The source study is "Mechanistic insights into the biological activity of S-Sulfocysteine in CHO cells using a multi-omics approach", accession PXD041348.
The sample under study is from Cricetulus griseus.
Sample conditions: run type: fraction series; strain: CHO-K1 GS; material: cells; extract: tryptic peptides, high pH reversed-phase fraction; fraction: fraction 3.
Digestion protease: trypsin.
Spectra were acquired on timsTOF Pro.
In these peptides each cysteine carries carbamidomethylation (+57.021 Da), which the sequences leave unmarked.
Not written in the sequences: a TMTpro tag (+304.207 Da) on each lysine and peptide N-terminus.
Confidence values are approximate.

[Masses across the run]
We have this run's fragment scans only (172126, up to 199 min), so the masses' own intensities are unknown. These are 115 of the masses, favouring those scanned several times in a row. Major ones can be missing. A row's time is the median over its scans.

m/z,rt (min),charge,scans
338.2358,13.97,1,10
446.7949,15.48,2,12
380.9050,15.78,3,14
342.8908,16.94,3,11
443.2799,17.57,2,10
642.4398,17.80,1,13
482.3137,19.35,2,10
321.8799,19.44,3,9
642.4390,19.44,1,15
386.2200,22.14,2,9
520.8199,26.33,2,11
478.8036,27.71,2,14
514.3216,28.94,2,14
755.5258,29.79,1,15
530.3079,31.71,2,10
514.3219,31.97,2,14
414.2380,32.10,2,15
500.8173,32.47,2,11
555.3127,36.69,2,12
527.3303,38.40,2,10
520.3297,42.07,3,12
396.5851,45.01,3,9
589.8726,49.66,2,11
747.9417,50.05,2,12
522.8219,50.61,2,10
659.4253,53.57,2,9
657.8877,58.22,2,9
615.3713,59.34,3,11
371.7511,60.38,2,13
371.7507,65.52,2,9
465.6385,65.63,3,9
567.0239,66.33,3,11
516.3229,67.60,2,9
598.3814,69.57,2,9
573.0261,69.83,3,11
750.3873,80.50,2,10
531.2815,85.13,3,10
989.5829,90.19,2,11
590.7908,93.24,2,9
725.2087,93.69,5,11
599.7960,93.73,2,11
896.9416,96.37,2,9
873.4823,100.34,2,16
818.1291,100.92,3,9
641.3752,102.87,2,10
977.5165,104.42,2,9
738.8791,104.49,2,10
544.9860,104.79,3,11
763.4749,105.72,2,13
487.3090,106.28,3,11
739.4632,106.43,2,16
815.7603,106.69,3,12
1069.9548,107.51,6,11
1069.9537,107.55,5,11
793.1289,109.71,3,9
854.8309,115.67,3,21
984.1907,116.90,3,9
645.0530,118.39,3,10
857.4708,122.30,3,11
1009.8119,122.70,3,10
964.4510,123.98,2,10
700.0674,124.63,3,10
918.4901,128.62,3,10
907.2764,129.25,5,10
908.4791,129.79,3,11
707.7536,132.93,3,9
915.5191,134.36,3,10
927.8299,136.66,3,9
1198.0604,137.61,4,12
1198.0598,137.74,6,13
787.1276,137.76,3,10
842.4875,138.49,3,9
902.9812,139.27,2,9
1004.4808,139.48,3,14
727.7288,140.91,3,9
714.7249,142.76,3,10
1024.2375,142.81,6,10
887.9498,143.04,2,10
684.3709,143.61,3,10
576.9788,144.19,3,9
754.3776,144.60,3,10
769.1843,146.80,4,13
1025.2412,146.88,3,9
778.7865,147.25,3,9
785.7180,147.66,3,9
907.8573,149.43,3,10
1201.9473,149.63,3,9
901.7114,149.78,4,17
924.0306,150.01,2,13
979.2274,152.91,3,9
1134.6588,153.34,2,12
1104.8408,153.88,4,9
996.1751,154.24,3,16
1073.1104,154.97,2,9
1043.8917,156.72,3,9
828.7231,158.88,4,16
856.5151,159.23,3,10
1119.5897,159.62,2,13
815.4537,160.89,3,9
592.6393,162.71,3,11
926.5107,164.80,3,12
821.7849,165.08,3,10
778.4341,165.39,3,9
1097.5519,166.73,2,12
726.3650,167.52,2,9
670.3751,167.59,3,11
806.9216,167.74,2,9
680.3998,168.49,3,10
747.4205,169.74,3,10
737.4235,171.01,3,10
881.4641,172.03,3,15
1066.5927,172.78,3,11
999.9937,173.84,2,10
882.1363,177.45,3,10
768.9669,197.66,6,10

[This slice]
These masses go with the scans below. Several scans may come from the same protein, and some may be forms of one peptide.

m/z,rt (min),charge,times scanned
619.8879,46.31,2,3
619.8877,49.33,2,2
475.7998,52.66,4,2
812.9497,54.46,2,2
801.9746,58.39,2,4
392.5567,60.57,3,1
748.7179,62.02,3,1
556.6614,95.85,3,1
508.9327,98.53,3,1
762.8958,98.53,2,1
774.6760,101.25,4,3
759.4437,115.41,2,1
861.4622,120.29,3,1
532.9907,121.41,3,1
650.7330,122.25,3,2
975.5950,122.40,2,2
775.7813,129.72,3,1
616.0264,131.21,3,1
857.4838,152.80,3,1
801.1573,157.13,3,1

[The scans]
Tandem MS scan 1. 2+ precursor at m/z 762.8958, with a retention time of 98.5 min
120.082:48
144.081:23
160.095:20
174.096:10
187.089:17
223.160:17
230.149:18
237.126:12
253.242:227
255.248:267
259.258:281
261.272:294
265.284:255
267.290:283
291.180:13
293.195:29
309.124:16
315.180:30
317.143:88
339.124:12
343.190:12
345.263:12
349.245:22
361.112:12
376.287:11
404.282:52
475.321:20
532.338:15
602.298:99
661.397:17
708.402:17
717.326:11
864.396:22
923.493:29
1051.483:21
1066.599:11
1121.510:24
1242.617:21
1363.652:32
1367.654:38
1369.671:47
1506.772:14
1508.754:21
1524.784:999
Hits:
  VAWFDQQNGR (0.90)
Protein: H1.10 linker histone (LOC113836998, A0A8C2M9P6)
Fragment annotation:
| m/z | ion |
|---|---|
| 120.082 | immonium F |
| 376.287 | a1 |
| 404.282 | b1 |
| 475.321 | b2 |
| 602.298 | y5 |
| 661.397 | b3 |
| 717.326 | y6 |
| 864.396 | y7 |
| 923.493 | b5 |
| 1121.510 | y9 |
| 1524.784 | p |

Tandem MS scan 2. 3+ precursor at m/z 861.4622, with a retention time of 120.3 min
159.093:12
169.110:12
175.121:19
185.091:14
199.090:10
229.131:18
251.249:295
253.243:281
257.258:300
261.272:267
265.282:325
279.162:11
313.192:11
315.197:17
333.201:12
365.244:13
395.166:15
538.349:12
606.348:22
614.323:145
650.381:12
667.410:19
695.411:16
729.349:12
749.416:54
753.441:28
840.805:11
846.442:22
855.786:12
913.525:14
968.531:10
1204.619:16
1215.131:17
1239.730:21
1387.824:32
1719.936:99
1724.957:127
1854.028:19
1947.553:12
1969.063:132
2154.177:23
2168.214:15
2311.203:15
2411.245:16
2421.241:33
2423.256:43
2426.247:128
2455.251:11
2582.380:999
Hits:
  SVDNSLCDLLKDPSASPR (0.90)
Protein: Rho guanine nucleotide exchange factor 10 (Arhgef10, A0A9J7J650)
Fragment annotation:
| m/z | ion |
|---|---|
| 175.121 | y1 |
| 606.348 | b3 |
| 614.323 | y6 |
| 729.349 | y7 |
| 855.786 | p-NH3^3 |
| 1204.619 | b17^2 |
| 1387.824 | y10 |
| 1854.028 | b11 |
| 1969.063 | b12 |
| 2311.203 | b16 |
| 2582.380 | p |

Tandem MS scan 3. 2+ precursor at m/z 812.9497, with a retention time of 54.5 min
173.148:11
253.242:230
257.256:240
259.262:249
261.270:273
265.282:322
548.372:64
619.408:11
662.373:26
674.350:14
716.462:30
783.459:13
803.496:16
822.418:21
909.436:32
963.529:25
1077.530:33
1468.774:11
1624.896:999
Hits:
  GASAACSPAPK (0.90)
Protein: H1.10 linker histone (LOC113836998, A0A8C2M9P6)
Fragment annotation:
| m/z | ion |
|---|---|
| 548.372 | y2 |
| 619.408 | y3 |
| 662.373 | b5 |
| 716.462 | y4 |
| 803.496 | y5 |
| 822.418 | b6 |
| 909.436 | b7 |
| 963.529 | y6 |
| 1077.530 | b9 |
| 1624.896 | p |

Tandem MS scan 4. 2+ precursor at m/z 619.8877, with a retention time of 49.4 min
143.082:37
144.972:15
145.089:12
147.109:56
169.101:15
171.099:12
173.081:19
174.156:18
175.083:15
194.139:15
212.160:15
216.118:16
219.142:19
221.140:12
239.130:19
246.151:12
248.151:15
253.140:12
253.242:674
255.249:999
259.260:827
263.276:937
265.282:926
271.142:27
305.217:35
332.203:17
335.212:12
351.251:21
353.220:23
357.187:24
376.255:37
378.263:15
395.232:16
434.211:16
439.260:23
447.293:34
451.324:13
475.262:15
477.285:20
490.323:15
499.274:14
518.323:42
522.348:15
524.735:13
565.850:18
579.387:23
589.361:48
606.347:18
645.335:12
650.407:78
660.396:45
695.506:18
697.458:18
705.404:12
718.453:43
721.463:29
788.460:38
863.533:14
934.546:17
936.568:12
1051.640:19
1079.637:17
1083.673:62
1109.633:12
Hits:
  AAAAAGAK (0.90)
Protein: H1.10 linker histone (LOC113836998, A0A8C2M9P6)
Fragment annotation:
| m/z | ion |
|---|---|
| 305.217 | whole tag |
| 376.255 | b1 |
| 447.293 | b2 |
| 451.324 | y1 |
| 490.323 | a3 |
| 518.323 | b3 |
| 522.348 | y2 |
| 579.387 | y3 |
| 589.361 | b4 |
| 650.407 | y4 |
| 660.396 | b5 |
| 721.463 | y5 |
| 788.460 | b7 |
| 863.533 | y7 |

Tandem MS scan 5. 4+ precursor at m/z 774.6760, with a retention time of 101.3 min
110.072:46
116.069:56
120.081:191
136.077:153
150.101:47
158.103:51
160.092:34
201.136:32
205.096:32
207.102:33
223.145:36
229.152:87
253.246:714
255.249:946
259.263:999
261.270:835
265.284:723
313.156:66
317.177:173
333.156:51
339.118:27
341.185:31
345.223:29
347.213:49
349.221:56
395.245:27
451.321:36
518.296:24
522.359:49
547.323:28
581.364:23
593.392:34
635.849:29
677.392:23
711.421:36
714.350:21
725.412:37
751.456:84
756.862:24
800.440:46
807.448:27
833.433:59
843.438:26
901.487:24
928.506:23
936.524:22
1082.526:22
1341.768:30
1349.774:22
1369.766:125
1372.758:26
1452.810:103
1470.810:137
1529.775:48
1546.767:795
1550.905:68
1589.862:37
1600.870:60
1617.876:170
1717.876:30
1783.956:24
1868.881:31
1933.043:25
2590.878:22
Hits:
  SMKEEGVTFPSAGSQTVSAAAK (0.90)
Protein: Signal transducing adapter molecule 2 isoform X1 (Stam2, A0A9J7JU78)
Fragment annotation:
| m/z | ion |
|---|---|
| 120.081 | immonium F |
| 451.321 | y1 |
| 522.359 | y2 |
| 593.392 | y3 |
| 635.849 | b6^2 |
| 751.456 | y5 |
| 800.440 | b9-H2O^2 |
| 901.487 | b11^2 |
| 928.506 | b12-NH3^2 |
| 1341.768 | a7 |
| 1369.766 | b7 |
| 1452.810 | b8-H2O |
| 1470.810 | b8 |
| 1600.870 | b9-NH3 |
| 1617.876 | b9 |
| 1783.956 | b11-H2O |

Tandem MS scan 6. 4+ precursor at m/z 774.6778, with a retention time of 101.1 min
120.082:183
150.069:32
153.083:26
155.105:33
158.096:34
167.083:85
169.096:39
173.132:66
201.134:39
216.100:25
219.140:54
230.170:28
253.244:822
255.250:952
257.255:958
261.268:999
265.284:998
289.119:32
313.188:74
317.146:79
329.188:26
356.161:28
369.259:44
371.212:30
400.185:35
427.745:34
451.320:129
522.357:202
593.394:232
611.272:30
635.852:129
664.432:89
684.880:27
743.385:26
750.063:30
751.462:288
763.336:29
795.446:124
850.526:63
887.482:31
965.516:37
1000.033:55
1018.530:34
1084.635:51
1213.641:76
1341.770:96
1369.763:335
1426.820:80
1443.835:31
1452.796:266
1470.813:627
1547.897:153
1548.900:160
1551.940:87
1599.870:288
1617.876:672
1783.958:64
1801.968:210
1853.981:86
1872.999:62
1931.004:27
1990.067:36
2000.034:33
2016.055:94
The same precursor as scan 5 and at about the same time. Shared peaks include scan 5's b6^2, b7, b8, b9, y1, y2, y3 and y5.
Hits:
  SMKEEGVTFPSAGSQTVSAAAK (0.99)
Protein: Signal transducing adapter molecule 2 isoform X1 (Stam2, A0A9J7JU78)
Fragment annotation:
| m/z | ion |
|---|---|
| 120.082 | immonium F |
| 216.100 | SAG internal |
| 317.146 | SQT internal |
| 400.185 | PSAGS internal |
| 451.320 | y1 |
| 522.357 | y2 |
| 593.394 | y3 |
| 635.852 | b6^2 |
| 664.432 | y4 |
| 751.462 | y5 |
| 850.526 | y6 |
| 965.516 | b13^2 |
| 1000.033 | b14-H2O^2 |
| 1084.635 | b4 |
| 1341.770 | a7 |
| 1369.763 | b7 |
| 1452.796 | b8-H2O |
| 1470.813 | b8 |
| 1599.870 | b9-H2O |
| 1617.876 | b9 |
| 1783.958 | b11-H2O |
| 1801.968 | b11 |
| 1872.999 | b12 |
| 2000.034 | b14-NH3 |

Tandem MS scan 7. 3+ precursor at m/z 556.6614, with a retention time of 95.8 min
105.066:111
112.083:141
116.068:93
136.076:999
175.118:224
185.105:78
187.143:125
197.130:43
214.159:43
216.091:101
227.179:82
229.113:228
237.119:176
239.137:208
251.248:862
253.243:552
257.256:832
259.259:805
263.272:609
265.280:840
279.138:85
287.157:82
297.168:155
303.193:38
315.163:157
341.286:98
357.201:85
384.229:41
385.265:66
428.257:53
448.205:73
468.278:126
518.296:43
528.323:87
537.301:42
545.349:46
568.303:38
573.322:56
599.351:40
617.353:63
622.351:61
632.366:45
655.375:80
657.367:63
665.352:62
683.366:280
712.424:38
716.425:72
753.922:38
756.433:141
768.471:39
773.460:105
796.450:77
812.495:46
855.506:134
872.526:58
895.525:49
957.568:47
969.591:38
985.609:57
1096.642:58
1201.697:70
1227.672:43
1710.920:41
Hits:
  YSQLVVETIRR (0.99)
Protein: H1.10 linker histone (LOC113836998, A0A8C2M9P6)
Fragment annotation:
| m/z | ion |
|---|---|
| 136.076 | immonium Y |
| 175.118 | y1 |
| 428.257 | y7-NH3^2 |
| 468.278 | b1 |
| 528.323 | y4-NH3 |
| 537.301 | b2-H2O |
| 545.349 | y4 |
| 655.375 | a3 |
| 657.367 | y5-NH3 |
| 665.352 | b3-H2O |
| 683.366 | b3 |
| 756.433 | y6-NH3 |
| 773.460 | y6 |
| 796.450 | b4 |
| 855.506 | y7-NH3 |
| 872.526 | y7 |
| 895.525 | b5 |
| 985.609 | y8 |
| 1096.642 | y9-NH3 |

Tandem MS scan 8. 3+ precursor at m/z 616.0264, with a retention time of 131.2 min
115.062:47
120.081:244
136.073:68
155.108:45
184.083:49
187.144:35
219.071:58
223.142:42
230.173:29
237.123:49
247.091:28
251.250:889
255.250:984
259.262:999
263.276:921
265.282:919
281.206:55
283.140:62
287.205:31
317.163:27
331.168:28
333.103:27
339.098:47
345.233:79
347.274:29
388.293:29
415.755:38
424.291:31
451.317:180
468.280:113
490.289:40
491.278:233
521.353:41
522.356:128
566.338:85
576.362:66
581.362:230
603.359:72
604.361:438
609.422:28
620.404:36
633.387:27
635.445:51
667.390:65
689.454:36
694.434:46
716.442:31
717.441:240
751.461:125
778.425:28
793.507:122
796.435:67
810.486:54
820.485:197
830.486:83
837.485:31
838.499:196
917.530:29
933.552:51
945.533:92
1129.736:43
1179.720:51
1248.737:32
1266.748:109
Hits:
  YILGSIVESEK (0.90)
Protein: Rho guanine nucleotide exchange factor 10 (Arhgef10, A0A9J7J650)
Fragment annotation:
| m/z | ion |
|---|---|
| 136.073 | immonium Y |
| 451.317 | y1 |
| 468.280 | b1 |
| 581.362 | b2 |
| 667.390 | y3 |
| 694.434 | b3 |
| 751.461 | b4 |
| 778.425 | y4-H2O |
| 796.435 | y4 |
| 820.485 | b5-H2O |
| 838.499 | b5 |
| 1248.737 | b9-H2O |
| 1266.748 | b9 |

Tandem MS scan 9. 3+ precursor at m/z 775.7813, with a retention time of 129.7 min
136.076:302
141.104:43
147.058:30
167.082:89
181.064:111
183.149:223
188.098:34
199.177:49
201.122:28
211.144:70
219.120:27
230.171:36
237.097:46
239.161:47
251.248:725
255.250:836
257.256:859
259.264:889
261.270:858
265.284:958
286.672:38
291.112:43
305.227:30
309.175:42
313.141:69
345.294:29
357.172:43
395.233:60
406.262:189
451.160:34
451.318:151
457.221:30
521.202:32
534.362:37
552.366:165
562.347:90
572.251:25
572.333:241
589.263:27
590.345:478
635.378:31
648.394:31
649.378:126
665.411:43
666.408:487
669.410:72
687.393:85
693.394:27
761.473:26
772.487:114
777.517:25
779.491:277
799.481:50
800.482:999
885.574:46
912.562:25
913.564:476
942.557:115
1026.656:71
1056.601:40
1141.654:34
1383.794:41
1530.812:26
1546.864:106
Hits:
  TPSPLILDQNYINTK (0.99)
Protein: Cyclin L1 (Ccnl1, A0A8C2LAJ3)
Fragment annotation:
| m/z | ion |
|---|---|
| 136.076 | immonium Y |
| 406.262 | b1 |
| 451.318 | y1 |
| 534.362 | y2-H2O |
| 552.366 | y2 |
| 562.347 | a3 |
| 572.333 | b3-H2O |
| 590.345 | b3 |
| 648.394 | y3-H2O |
| 649.378 | y3-NH3 |
| 666.408 | y3 |
| 687.393 | b4 |
| 761.473 | y4-H2O |
| 772.487 | a5 |
| 779.491 | y4 |
| 800.482 | b5 |
| 885.574 | a6 |
| 913.564 | b6 |
| 942.557 | y5 |
| 1026.656 | b7 |
| 1056.601 | y6 |
| 1383.794 | b10 |

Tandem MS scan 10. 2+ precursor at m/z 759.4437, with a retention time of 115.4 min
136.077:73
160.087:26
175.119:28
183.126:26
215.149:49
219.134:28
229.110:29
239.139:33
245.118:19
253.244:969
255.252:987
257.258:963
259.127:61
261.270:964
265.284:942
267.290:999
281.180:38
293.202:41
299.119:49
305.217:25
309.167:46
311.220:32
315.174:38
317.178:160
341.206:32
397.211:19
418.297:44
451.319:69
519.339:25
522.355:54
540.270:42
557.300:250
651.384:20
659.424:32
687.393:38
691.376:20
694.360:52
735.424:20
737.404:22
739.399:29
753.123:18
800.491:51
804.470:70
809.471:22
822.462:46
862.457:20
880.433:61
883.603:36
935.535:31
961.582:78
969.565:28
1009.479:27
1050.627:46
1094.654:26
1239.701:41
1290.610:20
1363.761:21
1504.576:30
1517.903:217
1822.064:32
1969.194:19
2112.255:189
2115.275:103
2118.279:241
Hits:
  LTLLTDPPTSR (0.25)
Protein: Vacuolar protein sorting-associated protein 11 homolog (I79_020105, G3I971), if the peptide is right
Fragment annotation:
| m/z | ion |
|---|---|
| 175.119 | y1 |
| 245.118 | y2-NH3 |
| 418.297 | b1 |
| 519.339 | b2 |
| 540.270 | y5-NH3 |
| 557.300 | y5 |
| 961.582 | b6 |

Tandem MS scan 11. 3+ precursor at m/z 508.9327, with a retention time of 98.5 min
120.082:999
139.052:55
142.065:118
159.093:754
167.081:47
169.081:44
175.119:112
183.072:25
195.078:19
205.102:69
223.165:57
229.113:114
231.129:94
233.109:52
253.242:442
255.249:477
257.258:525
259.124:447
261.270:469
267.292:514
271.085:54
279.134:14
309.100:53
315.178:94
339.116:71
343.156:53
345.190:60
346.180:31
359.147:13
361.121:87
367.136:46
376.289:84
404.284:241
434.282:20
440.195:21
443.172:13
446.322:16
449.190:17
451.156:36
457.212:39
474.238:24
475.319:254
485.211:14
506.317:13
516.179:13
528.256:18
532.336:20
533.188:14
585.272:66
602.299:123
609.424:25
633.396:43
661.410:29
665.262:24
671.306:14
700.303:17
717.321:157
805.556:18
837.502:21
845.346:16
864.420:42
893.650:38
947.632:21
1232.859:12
The same neutral mass as scan 1, at another charge and at about the same time. Shared peaks include that scan's b1, b2, b3, y5 and y6.
Hits:
  VAWFDQQNGR (0.99)
Protein: H1.10 linker histone (LOC113836998, A0A8C2M9P6)
Fragment annotation:
| m/z | ion |
|---|---|
| 120.082 | immonium F |
| 159.093 | immonium W |
| 175.119 | y1 |
| 229.113 | y4-NH3^2 |
| 346.180 | y3 |
| 376.289 | a1 |
| 404.284 | b1 |
| 457.212 | y4-NH3 |
| 474.238 | y4 |
| 475.319 | b2 |
| 585.272 | y5-NH3 |
| 602.299 | y5 |
| 633.396 | a3 |
| 661.410 | b3 |
| 700.303 | y6-NH3 |
| 717.321 | y6 |

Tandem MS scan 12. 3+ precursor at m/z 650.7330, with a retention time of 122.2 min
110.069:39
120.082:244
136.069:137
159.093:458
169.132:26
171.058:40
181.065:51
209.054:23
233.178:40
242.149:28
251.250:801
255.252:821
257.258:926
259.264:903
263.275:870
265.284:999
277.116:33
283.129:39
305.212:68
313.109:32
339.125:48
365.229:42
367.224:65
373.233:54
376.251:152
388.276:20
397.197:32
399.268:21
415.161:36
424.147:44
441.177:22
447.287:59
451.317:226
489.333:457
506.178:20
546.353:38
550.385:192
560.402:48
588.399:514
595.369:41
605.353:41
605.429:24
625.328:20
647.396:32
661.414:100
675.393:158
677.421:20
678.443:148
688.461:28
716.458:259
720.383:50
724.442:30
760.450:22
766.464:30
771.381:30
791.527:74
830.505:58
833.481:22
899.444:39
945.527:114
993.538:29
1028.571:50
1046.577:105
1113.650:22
Hits:
  ALVQNDTLLQVK (0.99)
Protein: H1.10 linker histone (LOC113836998, A0A8C2M9P6)
Fragment annotation:
| m/z | ion |
|---|---|
| 305.212 | whole tag |
| 376.251 | b1 |
| 451.317 | y1 |
| 489.333 | b2 |
| 550.385 | y2 |
| 560.402 | a3 |
| 588.399 | b3 |
| 661.414 | y3-NH3 |
| 678.443 | y3 |
| 688.461 | a4 |
| 716.458 | b4 |
| 791.527 | y4 |
| 830.505 | b5 |
| 945.527 | b6 |
| 1028.571 | b7-H2O |
| 1046.577 | b7 |

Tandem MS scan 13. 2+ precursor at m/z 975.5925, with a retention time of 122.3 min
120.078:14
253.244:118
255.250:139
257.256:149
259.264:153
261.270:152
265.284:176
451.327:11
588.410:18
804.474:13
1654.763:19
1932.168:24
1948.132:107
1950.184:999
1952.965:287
Hits:
  ALVQNDTLLQVK (0.60)
Protein: H1.10 linker histone (LOC113836998, A0A8C2M9P6), if the peptide is right
Fragment annotation:
| m/z | ion |
|---|---|
| 451.327 | y1 |
| 588.410 | b3 |
| 1950.184 | p |

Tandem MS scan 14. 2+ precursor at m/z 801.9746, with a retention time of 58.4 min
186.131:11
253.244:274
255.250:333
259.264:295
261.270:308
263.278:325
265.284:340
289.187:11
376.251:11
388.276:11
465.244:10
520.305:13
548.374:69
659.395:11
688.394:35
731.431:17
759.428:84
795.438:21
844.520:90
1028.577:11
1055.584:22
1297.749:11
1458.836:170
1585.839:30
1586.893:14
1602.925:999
Hits:
  ASGPAAPAQPK (0.90)
Protein: H1.10 linker histone (LOC113836998, A0A8C2M9P6)
Fragment annotation:
| m/z | ion |
|---|---|
| 376.251 | b1 |
| 520.305 | b3 |
| 548.374 | y2 |
| 688.394 | b5 |
| 731.431 | a6 |
| 759.428 | b6 |
| 844.520 | y5 |
| 1055.584 | b9 |

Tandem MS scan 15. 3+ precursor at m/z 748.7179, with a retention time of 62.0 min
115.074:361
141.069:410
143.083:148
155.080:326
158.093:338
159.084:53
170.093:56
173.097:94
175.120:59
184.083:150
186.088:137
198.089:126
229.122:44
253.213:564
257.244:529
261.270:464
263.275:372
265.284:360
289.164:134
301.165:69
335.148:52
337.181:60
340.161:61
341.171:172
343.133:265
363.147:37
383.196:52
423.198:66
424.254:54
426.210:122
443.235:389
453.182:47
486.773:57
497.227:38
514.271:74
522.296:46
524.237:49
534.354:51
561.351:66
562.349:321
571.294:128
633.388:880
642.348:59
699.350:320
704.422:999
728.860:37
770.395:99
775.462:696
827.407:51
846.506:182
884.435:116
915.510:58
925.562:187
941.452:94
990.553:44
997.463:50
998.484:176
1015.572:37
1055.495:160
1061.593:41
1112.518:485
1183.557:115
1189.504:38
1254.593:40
Hits:
  GTVAAAASGAAGGGGGGAGAGAPGGGR (0.99)
Protein: Integrator complex subunit 3 (H671_1g1484, A0A061IPT4)
Fragment annotation:
| m/z | ion |
|---|---|
| 143.083 | AA internal |
| 155.080 | PG internal |
| 158.093 | y1-NH3 |
| 175.120 | y1 |
| 186.088 | AGG internal |
| 289.164 | y3 |
| 426.210 | y5-NH3 |
| 443.235 | y5 |
| 514.271 | y6 |
| 534.354 | a3 |
| 562.349 | b3 |
| 571.294 | y7 |
| 633.388 | b4 |
| 699.350 | y9 |
| 704.422 | b5 |
| 770.395 | y10 |
| 775.462 | b6 |
| 827.407 | y11 |
| 846.506 | b7 |
| 884.435 | y12 |
| 915.510 | b8-H2O |
| 941.452 | y13 |
| 990.553 | b9 |
| 998.484 | y14 |
| 1055.495 | y15 |
| 1061.593 | b10 |
| 1112.518 | y16 |
| 1183.557 | y17 |
| 1254.593 | y18 |

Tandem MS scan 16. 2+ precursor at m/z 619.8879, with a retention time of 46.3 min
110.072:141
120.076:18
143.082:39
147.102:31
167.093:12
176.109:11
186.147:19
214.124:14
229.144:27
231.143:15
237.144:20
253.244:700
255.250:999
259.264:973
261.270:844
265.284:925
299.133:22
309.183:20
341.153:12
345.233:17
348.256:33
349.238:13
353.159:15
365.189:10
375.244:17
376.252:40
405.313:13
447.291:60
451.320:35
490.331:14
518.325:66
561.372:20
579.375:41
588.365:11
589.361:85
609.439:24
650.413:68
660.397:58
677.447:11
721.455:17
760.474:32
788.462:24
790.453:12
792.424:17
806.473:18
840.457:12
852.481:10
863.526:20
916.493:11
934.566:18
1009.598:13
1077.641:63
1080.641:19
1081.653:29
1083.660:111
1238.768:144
The same precursor as scan 4, but 3 min earlier. Recurring here: that scan's b4, b5, b7, y1, y3, y4, y5 and y7.
Hits:
  AAAAAGAK (0.90)
Protein: H1.10 linker histone (LOC113836998, A0A8C2M9P6)
Fragment annotation:
| m/z | ion |
|---|---|
| 348.256 | a1 |
| 376.252 | b1 |
| 447.291 | b2 |
| 451.320 | y1 |
| 490.331 | a3 |
| 518.325 | b3 |
| 579.375 | y3 |
| 589.361 | b4 |
| 650.413 | y4 |
| 660.397 | b5 |
| 721.455 | y5 |
| 788.462 | b7 |
| 863.526 | y7 |
| 1238.768 | p |

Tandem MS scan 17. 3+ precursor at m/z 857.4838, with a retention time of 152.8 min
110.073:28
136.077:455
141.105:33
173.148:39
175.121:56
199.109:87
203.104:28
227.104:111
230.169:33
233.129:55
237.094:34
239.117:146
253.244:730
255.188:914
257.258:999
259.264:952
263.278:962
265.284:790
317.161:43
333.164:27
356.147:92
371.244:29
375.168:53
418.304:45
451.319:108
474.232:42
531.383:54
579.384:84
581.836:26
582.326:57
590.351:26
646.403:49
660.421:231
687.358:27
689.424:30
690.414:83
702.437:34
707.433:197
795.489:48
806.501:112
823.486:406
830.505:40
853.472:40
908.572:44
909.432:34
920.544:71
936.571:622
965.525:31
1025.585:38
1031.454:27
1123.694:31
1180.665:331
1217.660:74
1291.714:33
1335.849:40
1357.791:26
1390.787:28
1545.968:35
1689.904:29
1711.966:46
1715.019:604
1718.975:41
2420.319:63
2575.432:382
Hits:
  LLEYLPEEVPYNVQQK (0.99)
Protein: GTPase Era, mitochondrial (Eral1, A0A8C2MAT4)
Fragment annotation:
| m/z | ion |
|---|---|
| 136.077 | immonium Y |
| 356.147 | PEE internal |
| 375.168 | PYN internal |
| 418.304 | b1 |
| 451.319 | y1 |
| 474.232 | VPYN internal |
| 531.383 | b2 |
| 579.384 | y2 |
| 582.326 | y7-NH3^2 |
| 660.421 | b3 |
| 689.424 | y3-H2O |
| 690.414 | y3-NH3 |
| 707.433 | y3 |
| 795.489 | a4 |
| 806.501 | y4 |
| 823.486 | b4 |
| 908.572 | a5 |
| 920.544 | y5 |
| 936.571 | b5 |
| 1180.665 | y7 |
| 1291.714 | b8 |
| 1390.787 | b9 |

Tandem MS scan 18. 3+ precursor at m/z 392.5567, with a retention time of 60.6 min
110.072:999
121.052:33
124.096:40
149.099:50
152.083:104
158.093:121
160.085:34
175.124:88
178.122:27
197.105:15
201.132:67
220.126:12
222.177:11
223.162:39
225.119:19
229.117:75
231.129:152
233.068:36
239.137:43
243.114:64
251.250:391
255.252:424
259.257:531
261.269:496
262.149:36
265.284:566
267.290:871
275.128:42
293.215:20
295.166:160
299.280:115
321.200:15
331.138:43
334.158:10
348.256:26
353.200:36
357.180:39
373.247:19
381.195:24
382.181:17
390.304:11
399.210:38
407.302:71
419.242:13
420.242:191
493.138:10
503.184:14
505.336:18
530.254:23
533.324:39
Hits:
  DLLMHSR (0.95)
Protein: Vacuolar protein sorting-associated protein 11 homolog (I79_020105, G3I971)
Fragment annotation:
| m/z | ion |
|---|---|
| 110.072 | immonium H |
| 158.093 | y1-NH3 |
| 262.149 | y2 |
| 381.195 | y3-H2O |
| 382.181 | y3-NH3 |
| 399.210 | y3 |
| 420.242 | b1 |
| 505.336 | a2 |
| 530.254 | y4 |
| 533.324 | b2 |

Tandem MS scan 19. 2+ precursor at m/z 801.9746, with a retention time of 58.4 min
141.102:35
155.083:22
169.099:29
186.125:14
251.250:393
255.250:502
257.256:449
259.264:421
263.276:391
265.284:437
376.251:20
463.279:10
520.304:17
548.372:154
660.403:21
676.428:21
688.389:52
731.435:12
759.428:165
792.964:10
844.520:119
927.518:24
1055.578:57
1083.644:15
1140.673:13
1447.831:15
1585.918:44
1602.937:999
Same precursor as scan 14 and at about the same time. The peaks in common include that scan's b1, b3, b5, b6, b9, y2 and y5.
Hits:
  ASGPAAPAQPK (0.99)
Protein: H1.10 linker histone (LOC113836998, A0A8C2M9P6)
Fragment annotation:
| m/z | ion |
|---|---|
| 376.251 | b1 |
| 463.279 | b2 |
| 520.304 | b3 |
| 548.372 | y2 |
| 676.428 | y3 |
| 688.389 | b5 |
| 731.435 | a6 |
| 759.428 | b6 |
| 792.964 | p-H2O^2 |
| 844.520 | y5 |
| 927.518 | b8 |
| 1055.578 | b9 |
| 1083.644 | y8 |
| 1140.673 | y9 |
| 1602.937 | p |

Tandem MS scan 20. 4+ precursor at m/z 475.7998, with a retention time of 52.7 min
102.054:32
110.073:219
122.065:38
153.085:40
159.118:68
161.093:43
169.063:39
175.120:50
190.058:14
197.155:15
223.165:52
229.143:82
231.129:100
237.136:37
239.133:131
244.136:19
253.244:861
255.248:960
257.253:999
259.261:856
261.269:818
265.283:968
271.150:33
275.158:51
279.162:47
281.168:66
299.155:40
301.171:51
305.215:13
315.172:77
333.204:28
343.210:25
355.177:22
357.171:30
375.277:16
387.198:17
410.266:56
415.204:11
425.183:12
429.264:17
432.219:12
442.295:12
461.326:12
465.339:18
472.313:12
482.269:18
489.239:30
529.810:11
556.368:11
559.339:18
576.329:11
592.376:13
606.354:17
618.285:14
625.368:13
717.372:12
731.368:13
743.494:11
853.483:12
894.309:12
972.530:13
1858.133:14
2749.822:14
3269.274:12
Hits:
  KKLEGGAER (0.90)
Protein: H1.10 linker histone (LOC113836998, A0A8C2M9P6)
Fragment annotation:
| m/z | ion |
|---|---|
| 102.054 | immonium E |
| 175.120 | y1 |
| 305.215 | whole tag |
| 432.219 | y4 |
| 489.239 | y5 |
| 618.285 | y6 |
| 731.368 | y7 |

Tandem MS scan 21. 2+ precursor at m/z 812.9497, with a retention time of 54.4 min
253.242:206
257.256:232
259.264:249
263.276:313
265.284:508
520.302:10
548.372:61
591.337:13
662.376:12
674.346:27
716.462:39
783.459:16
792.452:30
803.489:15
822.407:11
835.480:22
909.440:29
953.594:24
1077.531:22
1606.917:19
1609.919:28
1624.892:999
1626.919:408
The same precursor as scan 3 and at about the same time. Shared peaks include scan 3's b5, b6, b7, b9, y2, y4 and y5.
Hits:
  GASAACSPAPK (0.90)
Protein: H1.10 linker histone (LOC113836998, A0A8C2M9P6)
Fragment annotation:
| m/z | ion |
|---|---|
| 520.302 | b3 |
| 548.372 | y2 |
| 591.337 | b4 |
| 662.376 | b5 |
| 716.462 | y4 |
| 803.489 | y5 |
| 822.407 | b6 |
| 909.440 | b7 |
| 1077.531 | b9 |
| 1624.892 | p |

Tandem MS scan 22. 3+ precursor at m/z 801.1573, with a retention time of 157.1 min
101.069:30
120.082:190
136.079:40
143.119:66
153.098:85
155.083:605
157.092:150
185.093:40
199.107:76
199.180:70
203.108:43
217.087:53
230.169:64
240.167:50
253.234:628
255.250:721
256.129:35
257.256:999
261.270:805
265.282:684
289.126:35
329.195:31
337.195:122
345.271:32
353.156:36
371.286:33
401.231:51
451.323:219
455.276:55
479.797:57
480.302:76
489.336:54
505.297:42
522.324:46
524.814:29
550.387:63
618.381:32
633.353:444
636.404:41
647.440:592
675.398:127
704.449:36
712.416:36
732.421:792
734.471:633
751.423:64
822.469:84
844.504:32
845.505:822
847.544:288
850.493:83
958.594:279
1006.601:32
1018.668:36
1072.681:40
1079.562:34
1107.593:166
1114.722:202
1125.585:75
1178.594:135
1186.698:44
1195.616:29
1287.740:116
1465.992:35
Hits:
  EAQVILLDTPGIISPVK (0.99)
Protein: GTPase Era, mitochondrial (Eral1, A0A8C2MAT4)
Fragment annotation:
| m/z | ion |
|---|---|
| 256.129 | TPG internal |
| 451.323 | y1 |
| 505.297 | b2 |
| 550.387 | y2 |
| 633.353 | b3 |
| 647.440 | y3 |
| 732.421 | b4 |
| 734.471 | y4 |
| 845.505 | b5 |
| 847.544 | y5 |
| 958.594 | b6 |
| 1114.722 | y8 |
| 1186.698 | b8 |
| 1287.740 | b9 |
Another precursor seems to contribute: IAEGFSDTALIMVDNAK [z=3] - b2 489.336, b3 618.381, y3 636.404, b4 675.398, y4 751.423, b5 822.469, y5 850.493

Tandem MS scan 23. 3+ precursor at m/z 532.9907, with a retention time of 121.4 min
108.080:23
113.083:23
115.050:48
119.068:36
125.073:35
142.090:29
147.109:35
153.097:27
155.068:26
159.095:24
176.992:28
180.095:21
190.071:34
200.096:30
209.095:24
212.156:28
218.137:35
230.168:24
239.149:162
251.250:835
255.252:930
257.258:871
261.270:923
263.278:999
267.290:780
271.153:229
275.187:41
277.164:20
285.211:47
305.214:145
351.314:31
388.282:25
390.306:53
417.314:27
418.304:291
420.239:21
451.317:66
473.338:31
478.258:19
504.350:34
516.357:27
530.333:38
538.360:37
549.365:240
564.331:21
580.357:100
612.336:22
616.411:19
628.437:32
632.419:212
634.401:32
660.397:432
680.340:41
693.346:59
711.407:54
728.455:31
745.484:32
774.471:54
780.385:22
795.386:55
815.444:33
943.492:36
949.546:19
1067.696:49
Hits:
  INQILMEK (0.90)
Protein: Integrator complex subunit 3 (H671_1g1484, A0A061IPT4)
Fragment annotation:
| m/z | ion |
|---|---|
| 305.214 | whole tag |
| 390.306 | a1 |
| 418.304 | b1 |
| 451.317 | y1 |
| 504.350 | a2 |
| 580.357 | y2 |
| 660.397 | b3 |
| 711.407 | y3 |

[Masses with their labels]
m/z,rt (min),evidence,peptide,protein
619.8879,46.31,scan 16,AAAAAGAK,H1.10 linker histone (A0A8C2M9P6)
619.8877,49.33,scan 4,AAAAAGAK,H1.10 linker histone (A0A8C2M9P6)
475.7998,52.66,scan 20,KKLEGGAER,H1.10 linker histone (A0A8C2M9P6)
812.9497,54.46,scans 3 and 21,GASAACSPAPK,H1.10 linker histone (A0A8C2M9P6)
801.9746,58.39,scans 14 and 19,ASGPAAPAQPK,H1.10 linker histone (A0A8C2M9P6)
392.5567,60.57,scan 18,DLLMHSR,Vacuolar protein sorting-associated protein 11 homolog (G3I971)
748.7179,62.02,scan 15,GTVAAAASGAAGGGGGGAGAGAPGGGR,Integrator complex subunit 3 (A0A061IPT4)
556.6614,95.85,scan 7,YSQLVVETIRR,H1.10 linker histone (A0A8C2M9P6)
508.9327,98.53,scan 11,VAWFDQQNGR,H1.10 linker histone (A0A8C2M9P6)
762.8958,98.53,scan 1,VAWFDQQNGR,H1.10 linker histone (A0A8C2M9P6)
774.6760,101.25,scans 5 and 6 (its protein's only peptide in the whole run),SMKEEGVTFPSAGSQTVSAAAK,Stam2 (rests on one peptide)
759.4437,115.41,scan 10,LTLLTDPPTSR (only a guess),"Vacuolar protein sorting-associated protein 11 homolog (G3I971), if the peptide is right"
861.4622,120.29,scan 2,SVDNSLCDLLKDPSASPR,Arhgef10
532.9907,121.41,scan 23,INQILMEK,Integrator complex subunit 3 (A0A061IPT4)
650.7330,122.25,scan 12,ALVQNDTLLQVK,H1.10 linker histone (A0A8C2M9P6)
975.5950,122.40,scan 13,ALVQNDTLLQVK (uncertain),"H1.10 linker histone (A0A8C2M9P6), if the peptide is right"
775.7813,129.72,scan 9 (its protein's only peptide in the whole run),TPSPLILDQNYINTK,Ccnl1 (rests on one peptide)
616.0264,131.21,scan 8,YILGSIVESEK,Arhgef10
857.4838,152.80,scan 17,LLEYLPEEVPYNVQQK,Eral1
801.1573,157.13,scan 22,EAQVILLDTPGIISPVK,Eral1

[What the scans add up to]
- Scans 1, 3, 4, 7, 11, 12, 14, 16, 19, 20 and 21: 7 peptides of H1.10 linker histone (LOC113836998, A0A8C2M9P6). These scans cover residues 24-34, 47-57, 76-85, 94-105, 118-126, 128-138 and 161-168 of its 186 residues. Scan 13 may belong here too.
- Scans 2 and 8: 2 peptides of Rho guanine nucleotide exchange factor 10 (Arhgef10, A0A9J7J650). These scans cover residues 424-434 and 1353-1370 of its 1422 residues.
- Scans 15 and 23: 2 peptides of Integrator complex subunit 3 (H671_1g1484, A0A061IPT4). These scans cover residues 8-34 and 125-132 of its 1051 residues.
- Scans 17 and 22: 2 peptides of GTPase Era, mitochondrial (Eral1, A0A8C2MAT4). These scans cover residues 161-177 and 357-372 of its 438 residues.